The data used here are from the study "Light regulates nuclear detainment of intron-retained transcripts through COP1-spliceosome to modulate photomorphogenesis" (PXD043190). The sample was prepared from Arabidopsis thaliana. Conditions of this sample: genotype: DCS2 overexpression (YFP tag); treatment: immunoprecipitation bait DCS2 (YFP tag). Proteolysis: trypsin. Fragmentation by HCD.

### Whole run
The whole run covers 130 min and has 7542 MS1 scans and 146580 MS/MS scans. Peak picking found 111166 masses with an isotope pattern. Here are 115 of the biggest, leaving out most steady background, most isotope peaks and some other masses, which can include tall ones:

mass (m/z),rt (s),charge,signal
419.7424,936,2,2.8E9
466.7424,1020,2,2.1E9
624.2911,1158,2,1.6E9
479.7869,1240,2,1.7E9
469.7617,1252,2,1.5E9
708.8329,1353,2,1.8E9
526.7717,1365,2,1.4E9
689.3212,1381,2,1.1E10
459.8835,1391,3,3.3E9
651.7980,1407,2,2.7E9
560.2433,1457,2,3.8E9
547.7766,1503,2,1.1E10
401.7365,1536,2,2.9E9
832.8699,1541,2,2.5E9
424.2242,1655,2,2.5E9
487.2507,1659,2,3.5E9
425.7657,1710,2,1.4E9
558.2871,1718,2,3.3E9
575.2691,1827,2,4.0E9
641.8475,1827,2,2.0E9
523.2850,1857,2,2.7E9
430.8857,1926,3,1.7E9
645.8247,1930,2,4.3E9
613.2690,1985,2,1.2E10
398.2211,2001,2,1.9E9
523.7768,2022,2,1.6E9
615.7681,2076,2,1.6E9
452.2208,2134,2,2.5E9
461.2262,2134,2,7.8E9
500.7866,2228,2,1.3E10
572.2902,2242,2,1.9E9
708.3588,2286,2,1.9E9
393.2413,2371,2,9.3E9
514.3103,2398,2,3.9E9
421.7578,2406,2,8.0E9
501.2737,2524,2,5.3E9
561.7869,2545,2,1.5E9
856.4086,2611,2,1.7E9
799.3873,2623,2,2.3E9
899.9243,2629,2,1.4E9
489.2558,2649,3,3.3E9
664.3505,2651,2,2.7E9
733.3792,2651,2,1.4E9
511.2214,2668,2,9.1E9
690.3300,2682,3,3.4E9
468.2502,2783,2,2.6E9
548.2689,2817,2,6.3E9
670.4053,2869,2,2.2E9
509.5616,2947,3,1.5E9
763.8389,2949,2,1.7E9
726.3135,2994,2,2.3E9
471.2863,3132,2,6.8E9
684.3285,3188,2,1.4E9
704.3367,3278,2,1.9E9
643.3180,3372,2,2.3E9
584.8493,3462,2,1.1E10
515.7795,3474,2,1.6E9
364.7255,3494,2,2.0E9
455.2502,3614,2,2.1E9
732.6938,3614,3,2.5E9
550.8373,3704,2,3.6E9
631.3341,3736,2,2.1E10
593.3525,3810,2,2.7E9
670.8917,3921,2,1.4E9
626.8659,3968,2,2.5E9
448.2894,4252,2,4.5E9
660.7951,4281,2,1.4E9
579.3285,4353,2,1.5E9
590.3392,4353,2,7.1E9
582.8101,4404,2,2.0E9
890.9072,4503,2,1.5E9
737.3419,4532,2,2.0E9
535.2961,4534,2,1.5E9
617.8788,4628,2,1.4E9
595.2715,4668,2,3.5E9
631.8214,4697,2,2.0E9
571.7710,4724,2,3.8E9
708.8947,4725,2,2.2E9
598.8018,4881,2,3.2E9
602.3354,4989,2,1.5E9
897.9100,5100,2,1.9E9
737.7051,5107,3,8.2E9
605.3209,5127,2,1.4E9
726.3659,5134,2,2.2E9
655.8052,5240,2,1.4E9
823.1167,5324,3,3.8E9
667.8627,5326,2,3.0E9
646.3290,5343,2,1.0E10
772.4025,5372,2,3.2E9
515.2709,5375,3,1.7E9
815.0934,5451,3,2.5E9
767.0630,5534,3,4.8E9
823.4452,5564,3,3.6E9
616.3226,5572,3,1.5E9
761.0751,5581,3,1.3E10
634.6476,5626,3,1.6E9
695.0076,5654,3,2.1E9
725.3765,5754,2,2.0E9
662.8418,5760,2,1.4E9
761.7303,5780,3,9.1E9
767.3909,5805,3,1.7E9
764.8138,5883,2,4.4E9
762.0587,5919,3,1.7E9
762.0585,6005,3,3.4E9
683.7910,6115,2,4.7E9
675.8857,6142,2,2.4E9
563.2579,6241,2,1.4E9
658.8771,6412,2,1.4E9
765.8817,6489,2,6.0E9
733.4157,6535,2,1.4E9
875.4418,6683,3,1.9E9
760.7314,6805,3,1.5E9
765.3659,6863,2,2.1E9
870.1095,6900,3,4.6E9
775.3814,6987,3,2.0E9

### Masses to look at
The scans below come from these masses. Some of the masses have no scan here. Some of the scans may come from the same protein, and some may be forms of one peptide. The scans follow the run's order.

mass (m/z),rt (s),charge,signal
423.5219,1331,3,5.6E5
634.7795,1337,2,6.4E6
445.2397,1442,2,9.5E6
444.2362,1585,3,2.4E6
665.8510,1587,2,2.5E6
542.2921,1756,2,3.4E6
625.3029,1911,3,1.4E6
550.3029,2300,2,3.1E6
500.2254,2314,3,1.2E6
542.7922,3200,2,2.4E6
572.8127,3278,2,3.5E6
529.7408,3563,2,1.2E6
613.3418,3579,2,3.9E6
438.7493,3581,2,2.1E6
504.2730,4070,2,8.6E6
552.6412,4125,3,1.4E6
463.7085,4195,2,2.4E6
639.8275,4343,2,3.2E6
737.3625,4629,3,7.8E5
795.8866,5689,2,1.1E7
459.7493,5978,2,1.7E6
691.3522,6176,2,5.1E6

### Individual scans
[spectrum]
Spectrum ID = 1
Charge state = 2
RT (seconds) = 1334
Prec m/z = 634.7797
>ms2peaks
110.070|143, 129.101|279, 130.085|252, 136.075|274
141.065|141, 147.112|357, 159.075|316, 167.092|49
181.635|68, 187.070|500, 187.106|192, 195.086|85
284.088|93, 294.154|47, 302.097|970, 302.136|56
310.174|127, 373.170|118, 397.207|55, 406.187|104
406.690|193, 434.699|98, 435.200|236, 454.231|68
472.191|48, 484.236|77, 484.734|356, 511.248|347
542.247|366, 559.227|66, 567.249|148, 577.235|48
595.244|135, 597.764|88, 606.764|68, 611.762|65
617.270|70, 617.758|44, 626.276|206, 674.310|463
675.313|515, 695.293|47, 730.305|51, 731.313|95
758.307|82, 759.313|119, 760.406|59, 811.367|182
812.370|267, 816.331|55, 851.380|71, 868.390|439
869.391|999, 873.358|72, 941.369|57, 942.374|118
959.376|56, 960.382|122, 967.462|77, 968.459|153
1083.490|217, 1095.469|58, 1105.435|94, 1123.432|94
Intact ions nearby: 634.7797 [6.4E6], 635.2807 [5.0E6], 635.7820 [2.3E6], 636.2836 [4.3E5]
Best candidate: GEDVGHYGGSYK
Assignment confidence: confident
Source protein: Pyruvate dehydrogenase E1 component subunit beta-2, chloroplastic (PDH-E1 BETA, Q9C6Z3) (or a close relative)
Peak identities: 302.097 [b3]; 187.070 [b2]; 674.310 [y6]; 868.390 [y8]; 147.112 [y1]; 511.248 [y5]; 159.075 [a2]; 129.101 [y1-H2O]; 136.075 [imm Y]; 130.085 [y1-NH3]; 811.367 [y7]; 567.249 [a6]; 110.070 [imm H]; 595.244 [b6]; 310.174 [y2]; 406.187 [y7++]; 434.699 [y8++]; 284.088 [b3-H2O]; 195.086 [internal-GH]; 758.307 [b7]; 967.462 [y9]; 484.236 [y9++]; 454.231 [y4]; 941.369 [b10-H2O]; 959.376 [b10]; 397.207 [y3]; 167.092 [internal-GH-CO]; 577.235 [b6-H2O]; 294.154 [internal-VGH]

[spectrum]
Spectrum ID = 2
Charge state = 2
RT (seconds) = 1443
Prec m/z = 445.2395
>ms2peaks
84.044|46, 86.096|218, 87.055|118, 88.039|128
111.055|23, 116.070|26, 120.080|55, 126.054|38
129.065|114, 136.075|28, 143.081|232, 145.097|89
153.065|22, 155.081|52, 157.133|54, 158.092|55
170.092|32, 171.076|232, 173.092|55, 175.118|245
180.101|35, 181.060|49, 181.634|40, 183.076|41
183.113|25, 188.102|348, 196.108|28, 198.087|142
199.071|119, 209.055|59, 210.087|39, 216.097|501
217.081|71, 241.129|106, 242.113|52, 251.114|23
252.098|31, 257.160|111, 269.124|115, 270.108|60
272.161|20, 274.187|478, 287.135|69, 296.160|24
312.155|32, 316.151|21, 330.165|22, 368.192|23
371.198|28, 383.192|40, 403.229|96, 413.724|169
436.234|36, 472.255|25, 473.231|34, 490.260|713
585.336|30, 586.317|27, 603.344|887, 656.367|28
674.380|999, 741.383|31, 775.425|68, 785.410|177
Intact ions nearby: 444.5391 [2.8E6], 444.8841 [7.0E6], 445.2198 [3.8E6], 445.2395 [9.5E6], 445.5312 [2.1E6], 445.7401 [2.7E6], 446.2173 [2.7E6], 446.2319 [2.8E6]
Best candidate: NTALSEVR
Assignment confidence: confident
Source protein: Dirigent protein 20 (DIR20, Q9C891)
Peak identities: 674.380 [y6]; 603.344 [y5]; 490.260 [y4]; 216.097 [b2]; 274.187 [y2]; 188.102 [a2]; 175.118 [y1]; 86.096 [imm L/I]; 198.087 [b2-H2O]; 199.071 [b2-NH3]; 87.055 [a1]; 269.124 [b3-H2O]; 257.160 [y2-NH3]; 403.229 [y3]; 145.097 [internal-TA-CO]; 217.081 [internal-SE]; 287.135 [b3]; 775.425 [y7]; 270.108 [b3-NH3]; 173.092 [internal-TA]; 158.092 [y1-NH3]; 155.081 [internal-TA-H2O]; 84.044 [imm E-H2O]; 383.192 [b4-NH3]; 436.234 [precursor-H2O++]; 473.231 [y4-NH3]; 312.155 [internal-LSE-H2O]; 585.336 [y5-H2O]; 656.367 [y6-H2O]; 586.317 [y5-NH3]; 472.255 [y4-H2O]; 330.165 [internal-LSE]; 316.151 [internal-SEV]; 272.161 [internal-ALS]

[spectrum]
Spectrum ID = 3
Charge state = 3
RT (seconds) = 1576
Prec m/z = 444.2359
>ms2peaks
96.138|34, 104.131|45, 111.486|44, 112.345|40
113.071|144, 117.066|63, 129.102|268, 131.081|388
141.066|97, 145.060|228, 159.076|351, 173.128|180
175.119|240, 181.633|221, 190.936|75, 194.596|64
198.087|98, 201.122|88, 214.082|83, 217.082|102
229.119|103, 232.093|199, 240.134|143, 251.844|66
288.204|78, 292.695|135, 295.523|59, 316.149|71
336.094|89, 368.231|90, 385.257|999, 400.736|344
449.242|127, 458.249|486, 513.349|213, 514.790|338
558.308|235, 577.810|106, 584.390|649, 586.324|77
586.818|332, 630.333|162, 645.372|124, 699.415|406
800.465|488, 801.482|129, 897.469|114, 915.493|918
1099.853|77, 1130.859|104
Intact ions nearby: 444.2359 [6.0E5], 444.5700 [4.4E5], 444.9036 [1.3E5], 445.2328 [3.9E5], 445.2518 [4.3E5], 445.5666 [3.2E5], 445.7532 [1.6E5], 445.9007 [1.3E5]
Best candidate: ASGSLDTDAKPIR
Assignment confidence: confident
Source protein: Aspartate aminotransferase 3, chloroplastic (ASP3, P46644)
Peak identities: 385.257 [y3]; 915.493 [y8]; 584.390 [y5]; 800.465 [y7]; 458.249 [y8++]; 699.415 [y6]; 131.081 [a2]; 159.076 [b2]; 400.736 [y7++]; 514.790 [y9++]; 586.818 [y11++]; 175.119 [y1]; 558.308 [y10++]; 145.060 [internal-SG]; 513.349 [y4]; 232.093 [internal-SGS]; 173.128 [internal-SL-CO]; 630.333 [y12++]; 292.695 [y5++]; 449.242 [y8-H2O++]; 577.810 [y11-H2O++]; 229.119 [internal-LD]; 217.082 [internal-DT]; 198.087 [b3-H2O]; 141.066 [b2-H2O]; 368.231 [y3-NH3]; 201.122 [internal-SL]; 214.082 [internal-SGS-H2O]; 288.204 [y2]; 316.149 [internal-SLD]; 117.066 [internal-SG-CO]

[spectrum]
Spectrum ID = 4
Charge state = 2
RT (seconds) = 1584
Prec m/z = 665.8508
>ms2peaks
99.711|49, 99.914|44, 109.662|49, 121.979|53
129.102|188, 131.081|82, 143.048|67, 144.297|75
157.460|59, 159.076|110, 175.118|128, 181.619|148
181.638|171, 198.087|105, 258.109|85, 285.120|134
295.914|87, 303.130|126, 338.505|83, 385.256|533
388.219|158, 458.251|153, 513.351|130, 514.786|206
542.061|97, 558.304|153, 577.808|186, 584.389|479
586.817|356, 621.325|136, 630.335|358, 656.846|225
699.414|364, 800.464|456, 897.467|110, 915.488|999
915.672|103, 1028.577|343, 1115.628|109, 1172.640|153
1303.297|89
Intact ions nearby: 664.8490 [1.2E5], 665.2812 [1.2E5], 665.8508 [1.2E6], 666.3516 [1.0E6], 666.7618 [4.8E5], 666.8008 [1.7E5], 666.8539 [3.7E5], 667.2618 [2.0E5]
The same neutral mass as scan 3, at another charge and at about the same time. Shared peaks include scan 3's y6, y7, y8, y8++, y9++, y10++, y11++ and y12++.
Best candidate: ASGSLDTDAKPIR
Assignment confidence: confident
Source protein: Aspartate aminotransferase 3, chloroplastic (ASP3, P46644)
Peak identities: 915.488 [y8]; 385.256 [y3]; 584.389 [y5]; 800.464 [y7]; 699.414 [y6]; 630.335 [y12++]; 586.817 [y11++]; 1028.577 [y9]; 656.846 [precursor-H2O++]; 514.786 [y9++]; 577.808 [y11-H2O++]; 558.304 [y10++]; 458.251 [y8++]; 1172.640 [y11]; 621.325 [y12-H2O++]; 285.120 [b4-H2O]; 513.351 [y4]; 175.118 [y1]; 303.130 [b4]; 897.467 [y8-H2O]; 159.076 [b2]; 198.087 [b3-H2O]; 131.081 [a2]

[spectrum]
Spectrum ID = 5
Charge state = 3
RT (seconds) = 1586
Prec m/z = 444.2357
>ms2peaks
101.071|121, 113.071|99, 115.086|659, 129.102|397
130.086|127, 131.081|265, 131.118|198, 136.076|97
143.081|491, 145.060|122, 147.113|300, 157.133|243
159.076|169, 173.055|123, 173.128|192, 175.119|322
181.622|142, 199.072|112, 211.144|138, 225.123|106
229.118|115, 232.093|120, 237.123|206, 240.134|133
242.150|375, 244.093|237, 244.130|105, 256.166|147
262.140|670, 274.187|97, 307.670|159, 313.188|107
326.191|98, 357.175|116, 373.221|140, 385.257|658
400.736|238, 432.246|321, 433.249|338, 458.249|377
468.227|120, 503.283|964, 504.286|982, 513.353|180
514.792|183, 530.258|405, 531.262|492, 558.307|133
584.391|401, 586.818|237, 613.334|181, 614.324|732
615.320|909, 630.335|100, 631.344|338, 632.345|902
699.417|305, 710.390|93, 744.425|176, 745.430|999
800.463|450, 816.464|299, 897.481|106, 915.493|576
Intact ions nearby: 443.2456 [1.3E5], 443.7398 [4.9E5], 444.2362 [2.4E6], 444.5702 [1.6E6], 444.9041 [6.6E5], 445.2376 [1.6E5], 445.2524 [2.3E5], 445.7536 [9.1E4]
The same precursor as scan 3 and at about the same time. Recurring here: scan 3's y7, y7++, y8, y8++, y9++, y10++, y11++ and y12++.
Best candidate: ASGSLDTDAKPIR
Assignment confidence: confident
Source protein: Aspartate aminotransferase 3, chloroplastic (ASP3, P46644)
Peak identities: 385.257 [y3]; 915.493 [y8]; 800.463 [y7]; 584.391 [y5]; 458.249 [y8++]; 175.119 [y1]; 699.417 [y6]; 131.081 [a2]; 400.736 [y7++]; 586.818 [y11++]; 514.792 [y9++]; 513.353 [y4]; 159.076 [b2]; 558.307 [y10++]; 232.093 [internal-SGS]; 897.481 [y8-H2O]; 630.335 [y12++]

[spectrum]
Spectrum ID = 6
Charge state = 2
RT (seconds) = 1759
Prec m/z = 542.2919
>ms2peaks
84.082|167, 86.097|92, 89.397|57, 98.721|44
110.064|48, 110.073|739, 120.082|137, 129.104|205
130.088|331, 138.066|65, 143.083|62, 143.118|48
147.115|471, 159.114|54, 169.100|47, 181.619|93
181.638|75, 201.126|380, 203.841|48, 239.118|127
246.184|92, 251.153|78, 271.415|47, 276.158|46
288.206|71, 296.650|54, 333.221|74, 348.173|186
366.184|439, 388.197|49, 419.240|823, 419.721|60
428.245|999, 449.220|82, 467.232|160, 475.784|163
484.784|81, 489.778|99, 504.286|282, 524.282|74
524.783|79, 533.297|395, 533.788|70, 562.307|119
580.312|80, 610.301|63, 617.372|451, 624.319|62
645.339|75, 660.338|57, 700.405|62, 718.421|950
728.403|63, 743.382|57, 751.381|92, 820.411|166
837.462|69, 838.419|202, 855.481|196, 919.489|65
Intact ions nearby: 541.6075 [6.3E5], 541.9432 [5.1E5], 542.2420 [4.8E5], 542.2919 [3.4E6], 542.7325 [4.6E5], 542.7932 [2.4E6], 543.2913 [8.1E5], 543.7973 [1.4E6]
Best candidate: DLHTIGNSVK
Assignment confidence: confident
Source protein: Pyruvate dehydrogenase E1 component subunit beta-2, chloroplastic (PDH-E1 BETA, Q9C6Z3)
Peak identities: 428.245 [y8++]; 718.421 [y7]; 419.240 [y8-H2O++]; 110.073 [imm H]; 147.115 [y1]; 617.372 [y6]; 366.184 [b3]; 533.297 [precursor-H2O++]; 201.126 [a2]; 130.088 [y1-NH3]; 504.286 [y5]; 129.104 [y1-H2O]; 838.419 [b8]; 855.481 [y8]; 348.173 [b3-H2O]; 84.082 [imm K-NH3]; 820.411 [b8-H2O]; 475.784 [y9-H2O++]; 467.232 [b4]; 239.118 [internal-HT]; 562.307 [b5-H2O]; 86.097 [imm L/I]; 246.184 [y2]; 751.381 [b7]; 449.220 [b4-H2O]; 484.784 [y9++]; 580.312 [b5]; 251.153 [internal-LH]; 333.221 [y3]; 533.788 [precursor-NH3++]; 837.462 [y8-H2O]; 700.405 [y7-H2O]

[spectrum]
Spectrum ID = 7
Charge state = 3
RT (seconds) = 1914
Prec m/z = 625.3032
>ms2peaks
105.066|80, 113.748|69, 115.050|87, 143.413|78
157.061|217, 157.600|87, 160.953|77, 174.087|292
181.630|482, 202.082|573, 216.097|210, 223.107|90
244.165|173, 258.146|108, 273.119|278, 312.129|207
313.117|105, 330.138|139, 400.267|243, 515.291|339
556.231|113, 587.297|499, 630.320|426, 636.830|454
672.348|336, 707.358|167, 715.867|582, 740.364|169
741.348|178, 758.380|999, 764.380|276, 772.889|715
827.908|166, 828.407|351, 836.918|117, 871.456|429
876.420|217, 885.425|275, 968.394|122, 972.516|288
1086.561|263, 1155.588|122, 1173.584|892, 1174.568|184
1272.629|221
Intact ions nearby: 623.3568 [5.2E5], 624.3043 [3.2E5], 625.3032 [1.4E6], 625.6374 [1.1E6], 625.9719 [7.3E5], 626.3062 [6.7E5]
Best candidate: NSQNSAVSNTLQDDRPK
Assignment confidence: confident
Source protein: Preprotein translocase subunit SCY2, chloroplastic (SCY2, F4IQV7)
Peak identities: 758.380 [y6]; 1173.584 [y10]; 772.889 [y14++]; 715.867 [y13++]; 202.082 [b2]; 587.297 [y10++]; 636.830 [y11++]; 871.456 [y7]; 630.320 [y5]; 828.407 [y15-NH3++]; 515.291 [y4]; 672.348 [y12++]; 174.087 [a2]; 972.516 [y8]; 273.119 [internal-NSA]; 764.380 [y14-NH3++]; 1086.561 [y9]; 400.267 [y3]; 216.097 [internal-SQ]; 312.129 [b3-H2O]; 741.348 [y6-NH3]; 244.165 [y2]; 740.364 [y6-H2O]; 707.358 [y13-NH3++]; 827.908 [y15-H2O++]; 330.138 [b3]; 1155.588 [y10-H2O]; 836.918 [y15++]; 258.146 [y4++]; 313.117 [b3-NH3]

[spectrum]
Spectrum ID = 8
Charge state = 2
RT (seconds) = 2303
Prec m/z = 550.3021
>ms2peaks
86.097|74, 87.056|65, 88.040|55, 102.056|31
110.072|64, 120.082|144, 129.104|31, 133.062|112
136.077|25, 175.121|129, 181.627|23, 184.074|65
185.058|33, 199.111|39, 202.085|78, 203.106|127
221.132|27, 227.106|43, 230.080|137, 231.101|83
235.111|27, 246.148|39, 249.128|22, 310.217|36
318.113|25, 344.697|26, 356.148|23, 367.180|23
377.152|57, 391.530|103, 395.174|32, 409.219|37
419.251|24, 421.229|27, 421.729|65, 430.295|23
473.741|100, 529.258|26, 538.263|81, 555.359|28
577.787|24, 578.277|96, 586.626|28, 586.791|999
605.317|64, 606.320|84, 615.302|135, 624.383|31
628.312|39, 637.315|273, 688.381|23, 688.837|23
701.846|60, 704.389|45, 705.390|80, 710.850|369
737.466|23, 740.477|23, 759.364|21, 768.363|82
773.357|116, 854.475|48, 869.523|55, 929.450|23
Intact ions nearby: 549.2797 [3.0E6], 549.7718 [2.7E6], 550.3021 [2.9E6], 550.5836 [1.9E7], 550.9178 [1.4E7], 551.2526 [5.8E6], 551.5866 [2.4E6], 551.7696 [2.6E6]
Best candidate: TEEGKPLVLN
Assignment confidence: possible
Source protein: Aspartate aminotransferase 3, chloroplastic (ASP3, P46644), if the peptide is right
Peak identities: 203.106 [a2]; 133.062 [y1]; 231.101 [b2]; 86.097 [imm L/I]; 87.056 [imm N]; 869.523 [y8]; 854.475 [b8]; 246.148 [y2]; 102.056 [imm E]; 555.359 [y5]; 740.477 [y7]

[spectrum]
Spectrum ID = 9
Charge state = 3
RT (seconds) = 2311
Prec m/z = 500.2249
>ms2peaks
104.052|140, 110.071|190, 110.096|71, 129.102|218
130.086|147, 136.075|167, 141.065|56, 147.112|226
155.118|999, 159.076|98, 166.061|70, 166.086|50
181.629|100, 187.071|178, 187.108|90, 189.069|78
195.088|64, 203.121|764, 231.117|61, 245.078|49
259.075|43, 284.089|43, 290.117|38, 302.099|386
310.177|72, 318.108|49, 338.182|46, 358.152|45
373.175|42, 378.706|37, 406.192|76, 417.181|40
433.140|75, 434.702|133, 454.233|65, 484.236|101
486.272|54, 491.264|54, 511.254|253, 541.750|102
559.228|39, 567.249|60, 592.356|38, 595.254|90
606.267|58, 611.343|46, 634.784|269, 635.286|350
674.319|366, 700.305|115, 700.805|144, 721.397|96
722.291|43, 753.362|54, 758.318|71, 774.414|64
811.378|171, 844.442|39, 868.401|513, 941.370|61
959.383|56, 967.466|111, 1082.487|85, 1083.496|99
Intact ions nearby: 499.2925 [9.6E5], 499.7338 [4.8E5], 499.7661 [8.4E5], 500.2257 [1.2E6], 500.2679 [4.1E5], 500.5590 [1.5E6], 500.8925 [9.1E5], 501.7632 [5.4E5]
Relative to scan 1, this peptide measures about 230.11 Da heavier. Shared peaks include that scan's y5, y6, y7, y7++, y8, y8++, y9 and y9++. Shifted by that mass: that scan's b2 to 417.181 (b4 here).
Best candidate: VMGEDVGHYGGSYK
Assignment confidence: confident
Source protein: Pyruvate dehydrogenase E1 component subunit beta-2, chloroplastic (PDH-E1 BETA, Q9C6Z3) (or a close relative)
Peak identities: 203.121 [a2]; 868.401 [y8]; 302.099 [internal-GED]; 674.319 [y6]; 635.286 [y12++ M+1]; 634.784 [y12++]; 511.254 [y5]; 147.112 [y1]; 129.102 [y1-H2O]; 110.071 [imm H]; 187.071 [internal-GE]; 811.378 [y7]; 136.075 [imm Y]; 130.086 [y1-NH3]; 700.805 [y13++ M+1]; 104.052 [imm M]; 434.702 [y8++]; 700.305 [y13++]; 967.466 [y9]; 541.750 [y10++]; 484.236 [y9++]; 1083.496 [y10 M+1]; 159.076 [internal-GE-CO]; 595.254 [b12++]; 1082.487 [y10]; 189.069 [internal-MG]; 406.192 [y7++]; 433.140 [internal-MGED]; 310.177 [y2]; 454.233 [y4]; 195.088 [internal-GH]; 231.117 [b2]; 606.267 [y11++]; 245.078 [internal-ED]; 358.152 [internal-GHY]; 284.089 [internal-GED-H2O]; 417.181 [b4]

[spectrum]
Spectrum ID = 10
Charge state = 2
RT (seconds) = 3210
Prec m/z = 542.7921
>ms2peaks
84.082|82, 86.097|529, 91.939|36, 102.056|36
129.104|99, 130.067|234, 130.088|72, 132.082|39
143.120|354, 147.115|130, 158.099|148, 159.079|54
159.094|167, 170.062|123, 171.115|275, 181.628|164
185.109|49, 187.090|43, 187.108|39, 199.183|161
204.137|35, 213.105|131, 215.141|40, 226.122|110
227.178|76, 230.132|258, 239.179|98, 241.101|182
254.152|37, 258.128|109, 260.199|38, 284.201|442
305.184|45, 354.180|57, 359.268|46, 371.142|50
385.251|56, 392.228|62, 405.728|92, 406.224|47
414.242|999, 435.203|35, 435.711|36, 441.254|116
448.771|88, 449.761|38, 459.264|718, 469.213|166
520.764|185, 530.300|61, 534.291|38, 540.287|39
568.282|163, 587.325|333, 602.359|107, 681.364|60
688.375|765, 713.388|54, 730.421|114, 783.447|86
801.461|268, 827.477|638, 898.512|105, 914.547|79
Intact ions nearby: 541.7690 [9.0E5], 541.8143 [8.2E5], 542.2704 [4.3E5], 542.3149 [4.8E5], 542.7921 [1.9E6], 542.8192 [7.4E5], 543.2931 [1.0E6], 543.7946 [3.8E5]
Best candidate: WAPQQDVLK
Assignment confidence: confident
Source protein: UDP-glycosyltransferase 76C5 (UGT76C5, Q9FI97)
Peak identities: 414.242 [y7++]; 827.477 [y7]; 86.097 [imm L/I]; 230.132 [a2]; 159.094 [imm W]; 469.213 [internal-PQQD]; 568.282 [internal-PQQDV]; 147.115 [y1]; 730.421 [y6]; 258.128 [b2]; 602.359 [y5]; 898.512 [y8]; 129.104 [y1-H2O]; 405.728 [y7-NH3++]; 84.082 [imm K-NH3]; 130.088 [y1-NH3]; 681.364 [internal-PQQDVL]; 354.180 [internal-PQQ]; 713.388 [y6-NH3]; 359.268 [y3]; 449.761 [y8++]; 260.199 [y2]; 534.291 [precursor-NH3++]
Looks chimeric with: GILLTGAPGTGK (2+, m/z 542.82): 171.115 [b2]; 204.137 [y2]; 284.201 [b3]; 459.264 [y5]; 530.300 [y6]; 587.325 [y7]; 688.375 [y8]; 801.461 [y9]; 914.547 [y10]

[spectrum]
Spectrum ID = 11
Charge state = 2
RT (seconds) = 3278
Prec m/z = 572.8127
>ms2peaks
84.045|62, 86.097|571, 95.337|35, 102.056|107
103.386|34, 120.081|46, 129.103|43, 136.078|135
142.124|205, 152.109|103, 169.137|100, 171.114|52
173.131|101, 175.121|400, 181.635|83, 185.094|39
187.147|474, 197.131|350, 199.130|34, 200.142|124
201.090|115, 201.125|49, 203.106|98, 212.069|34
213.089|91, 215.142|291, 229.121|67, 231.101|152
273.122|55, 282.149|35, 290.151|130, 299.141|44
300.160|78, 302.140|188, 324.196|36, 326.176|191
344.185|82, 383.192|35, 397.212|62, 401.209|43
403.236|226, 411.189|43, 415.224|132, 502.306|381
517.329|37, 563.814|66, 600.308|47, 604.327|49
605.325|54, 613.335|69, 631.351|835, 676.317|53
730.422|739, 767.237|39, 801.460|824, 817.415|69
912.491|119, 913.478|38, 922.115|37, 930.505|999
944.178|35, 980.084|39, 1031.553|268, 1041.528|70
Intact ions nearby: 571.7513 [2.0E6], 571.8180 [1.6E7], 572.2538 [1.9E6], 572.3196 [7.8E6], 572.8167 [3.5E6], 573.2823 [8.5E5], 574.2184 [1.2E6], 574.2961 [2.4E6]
Best candidate: LTEAVEVIDR
Assignment confidence: confident
Source protein: Uncharacterized protein (At3g53560, A0A384KTJ9)
Peak identities: 930.505 [y8]; 631.351 [y5]; 801.460 [y7]; 730.422 [y6]; 86.097 [imm L/I]; 187.147 [a2]; 175.121 [y1]; 502.306 [y4]; 197.131 [b2-H2O]; 215.142 [b2]; 1031.553 [y9]; 403.236 [y3]; 326.176 [b3-H2O]; 302.140 [internal-TEA]; 231.101 [internal-TE]; 415.224 [b4]; 290.151 [y2]; 912.491 [y8-H2O]; 201.090 [internal-EA]; 102.056 [imm E]; 203.106 [internal-TE-CO]; 213.089 [internal-TE-H2O]; 344.185 [b3]; 300.160 [internal-EAV]; 613.335 [y5-H2O]; 229.121 [internal-VE]; 563.814 [precursor-H2O++]; 84.045 [imm E-H2O]; 397.212 [b4-H2O]; 273.122 [y2-NH3]; 171.114 [internal-AV]; 201.125 [internal-VE-CO]; 401.209 [internal-TEAV]; 913.478 [y8-NH3]; 282.149 [internal-EAV-H2O]

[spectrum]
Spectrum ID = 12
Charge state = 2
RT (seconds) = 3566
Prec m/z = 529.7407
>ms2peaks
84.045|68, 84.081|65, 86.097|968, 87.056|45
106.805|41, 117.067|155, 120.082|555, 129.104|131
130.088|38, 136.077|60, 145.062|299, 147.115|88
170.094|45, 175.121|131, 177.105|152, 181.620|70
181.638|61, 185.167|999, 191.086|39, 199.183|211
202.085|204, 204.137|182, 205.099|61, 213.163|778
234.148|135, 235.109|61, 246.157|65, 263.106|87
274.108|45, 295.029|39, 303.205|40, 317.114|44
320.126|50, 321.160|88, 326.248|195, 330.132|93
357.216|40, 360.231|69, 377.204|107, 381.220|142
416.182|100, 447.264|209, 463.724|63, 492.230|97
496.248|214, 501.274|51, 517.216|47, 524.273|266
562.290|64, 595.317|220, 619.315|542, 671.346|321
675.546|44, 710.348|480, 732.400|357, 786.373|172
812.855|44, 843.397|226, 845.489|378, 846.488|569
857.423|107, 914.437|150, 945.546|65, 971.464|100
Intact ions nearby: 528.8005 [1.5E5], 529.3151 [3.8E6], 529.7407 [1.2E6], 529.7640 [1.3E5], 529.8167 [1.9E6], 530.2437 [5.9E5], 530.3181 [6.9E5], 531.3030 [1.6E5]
Best candidate: SGGFDVDFSK
Assignment confidence: confident
Source protein: Cystatin/monellin superfamily protein (MUG13.8, Q9FF68)
Peak identities: 120.082 [imm F]; 710.348 [y6]; 145.062 [b2]; 595.317 [y5]; 496.248 [y4]; 202.085 [b3]; 117.067 [a2]; 914.437 [y8]; 381.220 [y3]; 234.148 [y2]; 129.104 [y1-H2O]; 857.423 [y7]; 971.464 [y9]; 330.132 [internal-DVD]; 147.115 [y1]; 84.081 [imm K-NH3]; 130.088 [y1-NH3]

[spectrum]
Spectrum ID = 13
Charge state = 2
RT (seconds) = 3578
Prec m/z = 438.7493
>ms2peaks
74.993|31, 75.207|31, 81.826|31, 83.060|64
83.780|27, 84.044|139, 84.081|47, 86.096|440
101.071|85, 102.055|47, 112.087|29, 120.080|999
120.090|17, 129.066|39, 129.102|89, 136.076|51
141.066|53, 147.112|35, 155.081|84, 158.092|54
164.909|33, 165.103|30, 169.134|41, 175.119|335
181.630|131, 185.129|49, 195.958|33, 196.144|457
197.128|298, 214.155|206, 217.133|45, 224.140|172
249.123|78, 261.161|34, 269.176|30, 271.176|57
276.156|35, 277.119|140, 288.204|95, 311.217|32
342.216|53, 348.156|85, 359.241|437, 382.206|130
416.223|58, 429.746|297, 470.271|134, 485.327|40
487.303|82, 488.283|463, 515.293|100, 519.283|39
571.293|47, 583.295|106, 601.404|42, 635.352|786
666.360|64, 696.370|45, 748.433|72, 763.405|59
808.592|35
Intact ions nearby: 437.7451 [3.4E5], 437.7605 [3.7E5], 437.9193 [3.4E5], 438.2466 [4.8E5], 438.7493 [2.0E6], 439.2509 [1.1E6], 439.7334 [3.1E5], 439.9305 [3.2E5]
Best candidate: QLFEALR
Assignment confidence: likely
Alternative assignments: QLFEAIR, unlikely
Source protein: Aspartate aminotransferase 3, chloroplastic (ASP3, P46644) (or a close relative)
Peak identities for the leading candidate: 120.080 [imm F]; 635.352 [y5]; 488.283 [y4]; 86.096 [imm L/I]; 359.241 [y3]; 175.119 [y1]; 429.746 [precursor-H2O++]; 214.155 [a2]; 224.140 [b2-H2O]; 277.119 [internal-FE]; 84.044 [imm E-H2O]; 470.271 [y4-H2O]; 288.204 [y2]; 348.156 [internal-FEA]; 101.071 [a1]; 249.123 [internal-FE-CO]; 748.433 [y6]; 271.176 [y2-NH3]; 158.092 [y1-NH3]; 342.216 [y3-NH3]; 185.129 [internal-AL]; 102.055 [imm E]; 571.293 [b5-H2O]; 261.161 [internal-LF]; 112.087 [imm R-NH3]

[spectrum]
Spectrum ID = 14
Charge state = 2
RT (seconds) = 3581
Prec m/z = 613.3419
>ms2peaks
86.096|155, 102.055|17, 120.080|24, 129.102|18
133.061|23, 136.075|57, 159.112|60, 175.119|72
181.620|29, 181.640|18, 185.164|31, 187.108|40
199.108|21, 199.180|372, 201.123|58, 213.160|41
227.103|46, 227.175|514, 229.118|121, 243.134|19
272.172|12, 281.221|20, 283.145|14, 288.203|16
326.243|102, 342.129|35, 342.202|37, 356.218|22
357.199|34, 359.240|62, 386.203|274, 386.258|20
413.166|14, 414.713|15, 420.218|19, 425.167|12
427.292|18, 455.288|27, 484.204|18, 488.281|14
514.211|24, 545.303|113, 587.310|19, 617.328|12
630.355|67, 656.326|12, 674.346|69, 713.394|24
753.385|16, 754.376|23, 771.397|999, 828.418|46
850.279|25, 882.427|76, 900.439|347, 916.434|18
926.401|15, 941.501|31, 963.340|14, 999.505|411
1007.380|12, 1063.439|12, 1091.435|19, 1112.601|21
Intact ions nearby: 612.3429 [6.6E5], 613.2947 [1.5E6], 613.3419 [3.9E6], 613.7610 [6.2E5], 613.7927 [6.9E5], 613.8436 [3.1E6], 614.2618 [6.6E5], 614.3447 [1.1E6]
Best candidate: LLVEPEGEAIR
Assignment confidence: confident
Source protein: UDP-glycosyltransferase 76C5 (UGT76C5, Q9FI97)
Peak identities: 771.397 [y7]; 227.175 [b2]; 999.505 [y9]; 199.180 [a2]; 900.439 [y8]; 386.203 [y7++]; 86.096 [imm L/I]; 229.118 [internal-VE]; 545.303 [y5]; 326.243 [b3]; 882.427 [y8-H2O]; 175.119 [y1]; 674.346 [y6]; 359.240 [y3]; 201.123 [internal-VE-CO]; 227.103 [internal-EP]; 213.160 [internal-LV]; 342.202 [internal-LVE]; 185.164 [internal-LV-CO]; 455.288 [b4]; 754.376 [y7-NH3]; 199.108 [internal-EP-CO]; 1112.601 [y10]; 427.292 [a4]; 484.204 [internal-PEGEA]; 102.055 [imm E]; 288.203 [y2]; 753.385 [y7-H2O]; 413.166 [internal-EPEG]; 488.281 [y4]

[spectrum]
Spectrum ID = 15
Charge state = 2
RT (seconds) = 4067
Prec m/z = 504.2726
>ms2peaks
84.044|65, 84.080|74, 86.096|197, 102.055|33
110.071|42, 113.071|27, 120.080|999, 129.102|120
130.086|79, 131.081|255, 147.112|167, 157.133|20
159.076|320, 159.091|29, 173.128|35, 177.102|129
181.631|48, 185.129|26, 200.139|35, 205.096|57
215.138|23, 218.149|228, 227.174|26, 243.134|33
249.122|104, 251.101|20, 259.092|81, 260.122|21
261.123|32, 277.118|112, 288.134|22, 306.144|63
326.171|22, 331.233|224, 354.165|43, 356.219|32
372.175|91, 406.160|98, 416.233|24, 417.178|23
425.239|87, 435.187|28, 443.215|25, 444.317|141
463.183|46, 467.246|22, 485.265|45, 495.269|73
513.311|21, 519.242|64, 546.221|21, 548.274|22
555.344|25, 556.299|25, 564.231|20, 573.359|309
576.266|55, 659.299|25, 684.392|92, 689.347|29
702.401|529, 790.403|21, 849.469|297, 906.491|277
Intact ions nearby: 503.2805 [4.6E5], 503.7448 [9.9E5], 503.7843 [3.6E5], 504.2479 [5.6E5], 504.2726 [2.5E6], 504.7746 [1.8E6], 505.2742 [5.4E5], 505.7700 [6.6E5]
Best candidate: TGFEEILAK
Assignment confidence: confident
Source protein: Uncharacterized protein (At3g53560, A0A384KTJ9)
Peak identities: 120.080 [imm F]; 702.401 [y6]; 159.076 [b2]; 573.359 [y5]; 849.469 [y7]; 906.491 [y8]; 131.081 [a2]; 218.149 [y2]; 331.233 [y3]; 86.096 [imm L/I]; 147.112 [y1]; 444.317 [y4]; 177.102 [internal-GF-CO]; 129.102 [y1-H2O]; 277.118 [internal-FE]; 249.122 [internal-FE-CO]; 406.160 [internal-FEE]; 684.392 [y6-H2O]; 372.175 [internal-EEI]; 425.239 [y7++]; 259.092 [internal-EE]; 130.086 [y1-NH3]; 84.080 [imm K-NH3]; 495.269 [precursor-H2O++]; 84.044 [imm E-H2O]; 519.242 [internal-FEEI]; 306.144 [b3]; 205.096 [internal-GF]; 463.183 [internal-GFEE]; 354.165 [internal-EEI-H2O]; 200.139 [y2-H2O]; 102.055 [imm E]; 243.134 [internal-EI]; 356.219 [internal-EIL]; 435.187 [b4]; 227.174 [internal-IL]; 185.129 [internal-LA]; 555.344 [y5-H2O]; 659.299 [b6-H2O]; 416.233 [y7-H2O++]; 215.138 [internal-EI-CO]; 417.178 [b4-H2O]; 288.134 [b3-H2O]; 546.221 [b5-H2O]; 790.403 [b7]; 564.231 [b5]; 157.133 [internal-LA-CO]

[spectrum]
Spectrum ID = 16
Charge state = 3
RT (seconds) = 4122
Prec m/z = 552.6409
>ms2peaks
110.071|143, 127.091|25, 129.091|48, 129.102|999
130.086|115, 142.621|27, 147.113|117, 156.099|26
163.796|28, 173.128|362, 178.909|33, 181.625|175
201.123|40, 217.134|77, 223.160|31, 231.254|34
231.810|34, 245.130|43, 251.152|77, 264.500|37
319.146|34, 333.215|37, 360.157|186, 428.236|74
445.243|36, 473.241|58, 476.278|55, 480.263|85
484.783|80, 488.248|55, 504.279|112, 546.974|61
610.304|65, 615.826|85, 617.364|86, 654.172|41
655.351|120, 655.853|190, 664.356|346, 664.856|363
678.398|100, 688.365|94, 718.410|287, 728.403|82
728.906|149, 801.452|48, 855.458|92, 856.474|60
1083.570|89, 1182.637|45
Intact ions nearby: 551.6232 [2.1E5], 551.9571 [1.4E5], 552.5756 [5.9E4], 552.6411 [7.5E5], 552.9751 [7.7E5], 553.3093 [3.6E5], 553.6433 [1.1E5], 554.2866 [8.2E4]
Against scan 6, this peptide measures about 572.33 Da heavier. Recurring here: that scan's y1, y3, y5, y6, y7, y8++ and y9++.
Best candidate: SLKPFDLHTIGNSVK
Assignment confidence: confident
Source protein: Pyruvate dehydrogenase E1 component subunit beta-2, chloroplastic (PDH-E1 BETA, Q9C6Z3)
Peak identities: 129.102 [y1-H2O]; 664.856 [y12++ M+1]; 173.128 [a2]; 664.356 [y12++]; 718.410 [y7]; 655.853 [y12-NH3++]; 360.157 [internal-PFD]; 110.071 [imm H]; 655.351 [y12-H2O++]; 147.113 [y1]; 130.086 [y1-NH3]; 504.279 [y5]; 688.365 [b6]; 855.458 [y8]; 1083.570 [y10]; 617.364 [y6]; 615.826 [y11++]; 728.403 [y13++]; 484.783 [y9++]; 217.134 [internal-PF-CO]; 251.152 [internal-LH]; 428.236 [y8++]; 546.974 [precursor-NH3+++]; 473.241 [internal-PFDL]; 488.248 [internal-KPFD]; 801.452 [b7]; 245.130 [internal-PF]; 201.123 [b2]; 333.215 [y3]

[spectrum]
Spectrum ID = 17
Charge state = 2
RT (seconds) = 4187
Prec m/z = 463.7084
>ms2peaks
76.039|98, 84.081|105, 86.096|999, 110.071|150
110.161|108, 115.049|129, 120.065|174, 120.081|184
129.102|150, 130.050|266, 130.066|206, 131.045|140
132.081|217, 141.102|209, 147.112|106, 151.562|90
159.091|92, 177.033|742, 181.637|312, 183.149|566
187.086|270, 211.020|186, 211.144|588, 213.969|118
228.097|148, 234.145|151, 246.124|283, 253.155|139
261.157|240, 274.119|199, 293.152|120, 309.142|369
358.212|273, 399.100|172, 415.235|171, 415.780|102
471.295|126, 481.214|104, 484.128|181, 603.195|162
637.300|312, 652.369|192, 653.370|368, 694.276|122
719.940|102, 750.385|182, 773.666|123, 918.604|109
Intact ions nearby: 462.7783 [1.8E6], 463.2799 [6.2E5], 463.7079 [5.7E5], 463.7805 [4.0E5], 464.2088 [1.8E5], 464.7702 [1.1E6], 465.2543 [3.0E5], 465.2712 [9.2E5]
Best candidate: not identified

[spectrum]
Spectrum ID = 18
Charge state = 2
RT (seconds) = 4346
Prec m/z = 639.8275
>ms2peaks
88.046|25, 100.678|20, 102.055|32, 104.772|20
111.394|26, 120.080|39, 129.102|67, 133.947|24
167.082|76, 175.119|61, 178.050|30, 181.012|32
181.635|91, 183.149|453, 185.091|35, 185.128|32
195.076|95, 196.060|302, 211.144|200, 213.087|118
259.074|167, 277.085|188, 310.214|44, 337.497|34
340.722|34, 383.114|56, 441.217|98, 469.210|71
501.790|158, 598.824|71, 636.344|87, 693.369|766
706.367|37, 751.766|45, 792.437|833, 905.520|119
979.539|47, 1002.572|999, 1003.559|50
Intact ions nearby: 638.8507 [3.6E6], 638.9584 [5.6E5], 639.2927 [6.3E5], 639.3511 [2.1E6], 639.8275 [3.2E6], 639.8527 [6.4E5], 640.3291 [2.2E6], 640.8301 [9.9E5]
Best candidate: EM(ox)PIVGGSGLFR
Assignment confidence: confident
Source protein: Dirigent protein 20 (DIR20, Q9C891)
Peak identities: 1002.572 [y10]; 792.437 [y8]; 693.369 [y7]; 183.149 [internal-PI-CO]; 211.144 [internal-PI]; 277.085 [b2]; 259.074 [b2-H2O]; 501.790 [y10++]; 905.520 [y9]; 213.087 [b2-CH4SO]; 636.344 [y6]; 469.210 [b4-H2O]; 175.119 [y1]; 310.214 [internal-PIV]; 120.080 [imm F]; 102.055 [a1]

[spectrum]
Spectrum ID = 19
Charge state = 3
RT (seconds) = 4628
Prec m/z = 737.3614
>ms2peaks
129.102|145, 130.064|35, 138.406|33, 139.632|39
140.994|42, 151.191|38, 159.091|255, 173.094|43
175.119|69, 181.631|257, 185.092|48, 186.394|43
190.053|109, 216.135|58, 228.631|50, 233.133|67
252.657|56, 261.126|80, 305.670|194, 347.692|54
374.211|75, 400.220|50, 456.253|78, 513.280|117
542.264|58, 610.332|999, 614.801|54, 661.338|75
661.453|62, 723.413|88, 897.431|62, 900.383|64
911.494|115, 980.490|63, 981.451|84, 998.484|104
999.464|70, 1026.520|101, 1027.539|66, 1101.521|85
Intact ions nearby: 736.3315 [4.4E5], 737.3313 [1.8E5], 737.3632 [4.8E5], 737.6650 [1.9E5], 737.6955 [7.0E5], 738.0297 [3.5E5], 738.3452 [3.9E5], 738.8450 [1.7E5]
Best candidate: (ac)-AASKPSPTDTWDSTLPGPPSR
Assignment confidence: confident
Source protein: Transducin family protein / WD-40 repeat family protein (At3g33530, F4JCM7)
Peak identities: 610.332 [y6]; 159.091 [imm W]; 305.670 [y6++]; 513.280 [y5]; 911.494 [y9]; 998.484 [b10]; 1026.520 [y10]; 723.413 [y7]; 981.451 [b10-NH3]; 456.253 [y4]; 175.119 [y1]; 897.431 [b9]; 216.135 [internal-SK]; 228.631 [y4++]; 400.220 [b4]; 185.092 [b2]

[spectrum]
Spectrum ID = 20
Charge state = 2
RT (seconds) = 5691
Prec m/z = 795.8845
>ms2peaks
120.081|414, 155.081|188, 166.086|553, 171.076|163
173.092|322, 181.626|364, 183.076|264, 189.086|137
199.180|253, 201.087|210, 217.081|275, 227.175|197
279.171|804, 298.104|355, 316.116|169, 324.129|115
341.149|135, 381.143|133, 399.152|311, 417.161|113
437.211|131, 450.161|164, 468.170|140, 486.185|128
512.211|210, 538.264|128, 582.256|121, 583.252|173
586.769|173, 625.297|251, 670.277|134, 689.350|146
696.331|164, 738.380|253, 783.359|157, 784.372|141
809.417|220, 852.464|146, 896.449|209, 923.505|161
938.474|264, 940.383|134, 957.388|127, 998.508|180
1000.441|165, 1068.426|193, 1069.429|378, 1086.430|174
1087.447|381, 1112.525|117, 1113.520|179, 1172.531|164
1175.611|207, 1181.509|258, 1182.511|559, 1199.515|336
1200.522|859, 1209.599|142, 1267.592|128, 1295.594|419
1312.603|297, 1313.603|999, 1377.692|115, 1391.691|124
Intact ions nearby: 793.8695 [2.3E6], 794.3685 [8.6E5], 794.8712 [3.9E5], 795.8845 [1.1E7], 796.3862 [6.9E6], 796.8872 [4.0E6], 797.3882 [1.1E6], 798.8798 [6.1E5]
Best candidate: EADTSASTGHELLLF
Assignment confidence: confident
Source protein: Pyruvate dehydrogenase E1 component subunit beta-2, chloroplastic (PDH-E1 BETA, Q9C6Z3)
Peak identities: 279.171 [y2]; 166.086 [y1]; 120.081 [imm F]; 298.104 [b3-H2O]; 1199.515 [b12]; 173.092 [a2]; 399.152 [b4-H2O]; 1312.603 [b13]; 183.076 [b2-H2O]; 1181.509 [b12-H2O]; 201.087 [b2]; 1068.426 [b11-H2O]; 1086.430 [b11]; 316.116 [b3]; 437.211 [internal-GHEL]; 486.185 [b5-H2O]; 957.388 [b10]; 324.129 [internal-GHE]; 417.161 [b4]

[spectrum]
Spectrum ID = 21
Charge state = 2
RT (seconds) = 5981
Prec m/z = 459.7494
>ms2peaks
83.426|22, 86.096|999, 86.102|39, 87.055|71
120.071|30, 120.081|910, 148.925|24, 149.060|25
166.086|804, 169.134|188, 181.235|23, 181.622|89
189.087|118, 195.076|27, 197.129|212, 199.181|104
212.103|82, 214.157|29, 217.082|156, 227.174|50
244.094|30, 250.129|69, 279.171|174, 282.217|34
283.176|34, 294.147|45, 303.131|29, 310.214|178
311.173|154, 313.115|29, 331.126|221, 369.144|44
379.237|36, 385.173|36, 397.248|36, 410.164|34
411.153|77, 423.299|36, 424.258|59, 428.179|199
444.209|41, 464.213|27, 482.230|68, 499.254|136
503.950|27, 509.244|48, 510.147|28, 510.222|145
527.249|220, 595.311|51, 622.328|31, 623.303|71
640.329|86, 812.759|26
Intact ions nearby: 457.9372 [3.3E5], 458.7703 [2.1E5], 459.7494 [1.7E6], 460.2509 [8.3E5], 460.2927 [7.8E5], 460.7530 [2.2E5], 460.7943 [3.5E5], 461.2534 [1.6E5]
Best candidate: SENPVILF
Assignment confidence: confident
Source protein: Pyruvate dehydrogenase E1 component subunit beta-2, chloroplastic (PDH-E1 BETA, Q9C6Z3) (or a close relative)
Peak identities: 86.096 [imm L/I]; 120.081 [imm F]; 166.086 [y1]; 331.126 [b3]; 527.249 [b5]; 197.129 [internal-PV]; 428.179 [b4]; 169.134 [internal-PV-CO]; 310.214 [internal-PVI]; 279.171 [y2]; 217.082 [b2]; 311.173 [internal-NPV]; 510.222 [b5-NH3]; 499.254 [a5]; 189.087 [a2]; 199.181 [internal-IL-CO]; 640.329 [b6]; 212.103 [internal-NP]; 411.153 [b4-NH3]; 87.055 [imm N]; 623.303 [b6-NH3]; 424.258 [internal-NPVI]; 227.174 [internal-IL]; 509.244 [b5-H2O]; 423.299 [internal-PVIL]; 410.164 [b4-H2O]; 622.328 [b6-H2O]; 244.094 [internal-EN]; 313.115 [b3-H2O]; 303.131 [a3]

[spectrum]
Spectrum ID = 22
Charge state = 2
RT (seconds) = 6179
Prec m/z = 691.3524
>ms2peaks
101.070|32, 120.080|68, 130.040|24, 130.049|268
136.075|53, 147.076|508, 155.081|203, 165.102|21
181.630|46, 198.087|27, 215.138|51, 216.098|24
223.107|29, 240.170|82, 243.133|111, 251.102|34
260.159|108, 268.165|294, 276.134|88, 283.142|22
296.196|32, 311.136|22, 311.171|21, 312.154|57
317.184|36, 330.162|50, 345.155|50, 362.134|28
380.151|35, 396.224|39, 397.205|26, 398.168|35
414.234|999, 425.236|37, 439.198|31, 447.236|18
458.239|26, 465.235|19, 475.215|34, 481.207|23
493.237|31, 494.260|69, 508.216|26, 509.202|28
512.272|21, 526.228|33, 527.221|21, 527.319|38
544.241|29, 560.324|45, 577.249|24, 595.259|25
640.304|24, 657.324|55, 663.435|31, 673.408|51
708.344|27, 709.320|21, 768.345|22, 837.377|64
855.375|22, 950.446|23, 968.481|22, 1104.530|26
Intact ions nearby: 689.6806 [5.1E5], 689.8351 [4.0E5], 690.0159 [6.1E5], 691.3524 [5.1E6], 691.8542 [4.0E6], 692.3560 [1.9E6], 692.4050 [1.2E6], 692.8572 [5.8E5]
Best candidate: LESYFQSIPGIQ
Assignment confidence: confident
Source protein: Pyruvate dehydrogenase E1 component subunit beta-2, chloroplastic (PDH-E1 BETA, Q9C6Z3) (or a close relative)
Peak identities: 414.234 [y4]; 147.076 [y1]; 268.165 [internal-IPG]; 130.049 [y1-NH3]; 155.081 [internal-PG]; 243.133 [b2]; 260.159 [y2]; 276.134 [internal-FQ]; 120.080 [imm F]; 837.377 [b7-H2O]; 312.154 [b3-H2O]; 136.075 [imm Y]; 215.138 [a2]; 330.162 [b3]; 396.224 [y4-H2O]; 527.319 [y5]; 317.184 [y3]; 398.168 [internal-SYF]; 251.102 [internal-SY]; 475.215 [b4-H2O]; 526.228 [internal-SYFQ]; 101.070 [imm Q]; 493.237 [b4]; 439.198 [internal-YFQ]; 223.107 [internal-SY-CO]; 198.087 [internal-QS-H2O]; 397.205 [y4-NH3]; 1104.530 [b10-H2O]; 216.098 [internal-QS]; 640.304 [b5]; 950.446 [b8-H2O]; 855.375 [b7]; 283.142 [internal-YF-CO]; 311.136 [internal-YF]; 968.481 [b8]; 768.345 [b6]; 465.235 [a4]

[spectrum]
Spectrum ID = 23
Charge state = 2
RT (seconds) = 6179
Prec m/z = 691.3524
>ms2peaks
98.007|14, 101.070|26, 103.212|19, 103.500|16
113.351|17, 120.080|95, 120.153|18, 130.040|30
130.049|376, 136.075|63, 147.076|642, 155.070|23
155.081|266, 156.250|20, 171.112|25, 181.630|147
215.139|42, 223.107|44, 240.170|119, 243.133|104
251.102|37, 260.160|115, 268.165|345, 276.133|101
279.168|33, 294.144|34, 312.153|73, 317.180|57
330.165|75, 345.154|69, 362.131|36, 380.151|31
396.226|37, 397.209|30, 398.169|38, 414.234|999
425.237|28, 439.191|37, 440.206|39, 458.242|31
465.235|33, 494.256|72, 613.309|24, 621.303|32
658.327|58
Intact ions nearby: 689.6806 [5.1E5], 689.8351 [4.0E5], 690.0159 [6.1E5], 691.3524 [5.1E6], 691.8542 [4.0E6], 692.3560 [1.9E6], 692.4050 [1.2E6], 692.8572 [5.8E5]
The same precursor as scan 22 and at about the same time. The peaks in common include scan 22's b2, b3, y1, y2, y3 and y4.
Best candidate: LESYFQSIPGIQ
Assignment confidence: confident
Source protein: Pyruvate dehydrogenase E1 component subunit beta-2, chloroplastic (PDH-E1 BETA, Q9C6Z3) (or a close relative)
Peak identities: 414.234 [y4]; 147.076 [y1]; 130.049 [y1-NH3]; 268.165 [internal-IPG]; 155.081 [internal-PG]; 260.160 [y2]; 243.133 [b2]; 276.133 [internal-FQ]; 120.080 [imm F]; 330.165 [b3]; 312.153 [b3-H2O]; 136.075 [imm Y]; 317.180 [y3]; 223.107 [internal-SY-CO]; 215.139 [a2]; 398.169 [internal-SYF]; 251.102 [internal-SY]; 396.226 [y4-H2O]; 397.209 [y4-NH3]; 101.070 [imm Q]; 171.112 [internal-GI]

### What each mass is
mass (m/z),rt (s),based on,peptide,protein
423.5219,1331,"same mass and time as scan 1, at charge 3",GEDVGHYGGSYK,PDH-E1 BETA (or a close relative)
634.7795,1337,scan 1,GEDVGHYGGSYK,PDH-E1 BETA (or a close relative)
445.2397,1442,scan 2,NTALSEVR,DIR20
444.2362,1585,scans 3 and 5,ASGSLDTDAKPIR,ASP3
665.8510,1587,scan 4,ASGSLDTDAKPIR,ASP3
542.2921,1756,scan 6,DLHTIGNSVK,PDH-E1 BETA
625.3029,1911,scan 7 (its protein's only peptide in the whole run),NSQNSAVSNTLQDDRPK,SCY2 (rests on one peptide)
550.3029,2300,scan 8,TEEGKPLVLN (uncertain),"ASP3, if the peptide is right"
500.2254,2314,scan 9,VMGEDVGHYGGSYK,PDH-E1 BETA (or a close relative)
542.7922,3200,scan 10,WAPQQDVLK,UGT76C5
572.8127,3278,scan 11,LTEAVEVIDR,Uncharacterized protein (A0A384KTJ9)
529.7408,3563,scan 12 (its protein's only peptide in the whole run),SGGFDVDFSK,MUG13.8 (rests on one peptide)
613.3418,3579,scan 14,LLVEPEGEAIR,UGT76C5
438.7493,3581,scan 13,QLFEALR (I or L uncertain),ASP3 (or a close relative)
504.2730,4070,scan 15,TGFEEILAK,Uncharacterized protein (A0A384KTJ9)
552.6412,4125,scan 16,SLKPFDLHTIGNSVK,PDH-E1 BETA
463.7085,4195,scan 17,no label,-
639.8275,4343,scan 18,EM(ox)PIVGGSGLFR,DIR20
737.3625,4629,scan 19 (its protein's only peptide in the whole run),(ac)-AASKPSPTDTWDSTLPGPPSR,Transducin family protein / WD-40 repeat family protein (F4JCM7) (rests on one peptide)
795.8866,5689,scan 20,EADTSASTGHELLLF,PDH-E1 BETA
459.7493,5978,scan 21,SENPVILF,PDH-E1 BETA (or a close relative)
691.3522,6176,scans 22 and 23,LESYFQSIPGIQ,PDH-E1 BETA (or a close relative)

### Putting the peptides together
- Scans 1, 6, 9, 16, 20, 21, 22 and 23: 7 peptides of Pyruvate dehydrogenase E1 component subunit beta-2, chloroplastic (PDH-E1 BETA, Q9C6Z3). These scans cover residues 75-89, 108-121, 215-226, 246-253 and 319-333 of its 406 residues. 4 of the peptides could also come from a close relative.
- Scans 2 and 18: 2 peptides of Dirigent protein 20 (DIR20, Q9C891). These scans cover residues 137-156 of its 187 residues.
- Scans 3, 4, 5 and 13: 2 peptides of Aspartate aminotransferase 3, chloroplastic (ASP3, P46644). These scans cover residues 266-278 and 373-379 of its 449 residues. 1 of the peptides could also come from a close relative. Scan 8 may belong here too.
- Scans 10 and 14: 2 peptides of UDP-glycosyltransferase 76C5 (UGT76C5, Q9FI97). These scans cover residues 335-343 and 411-421 of its 455 residues.
- Scans 11 and 15: 2 peptides of Uncharacterized protein (At3g53560, A0A384KTJ9). These scans cover residues 194-203 and 233-241 of its 388 residues.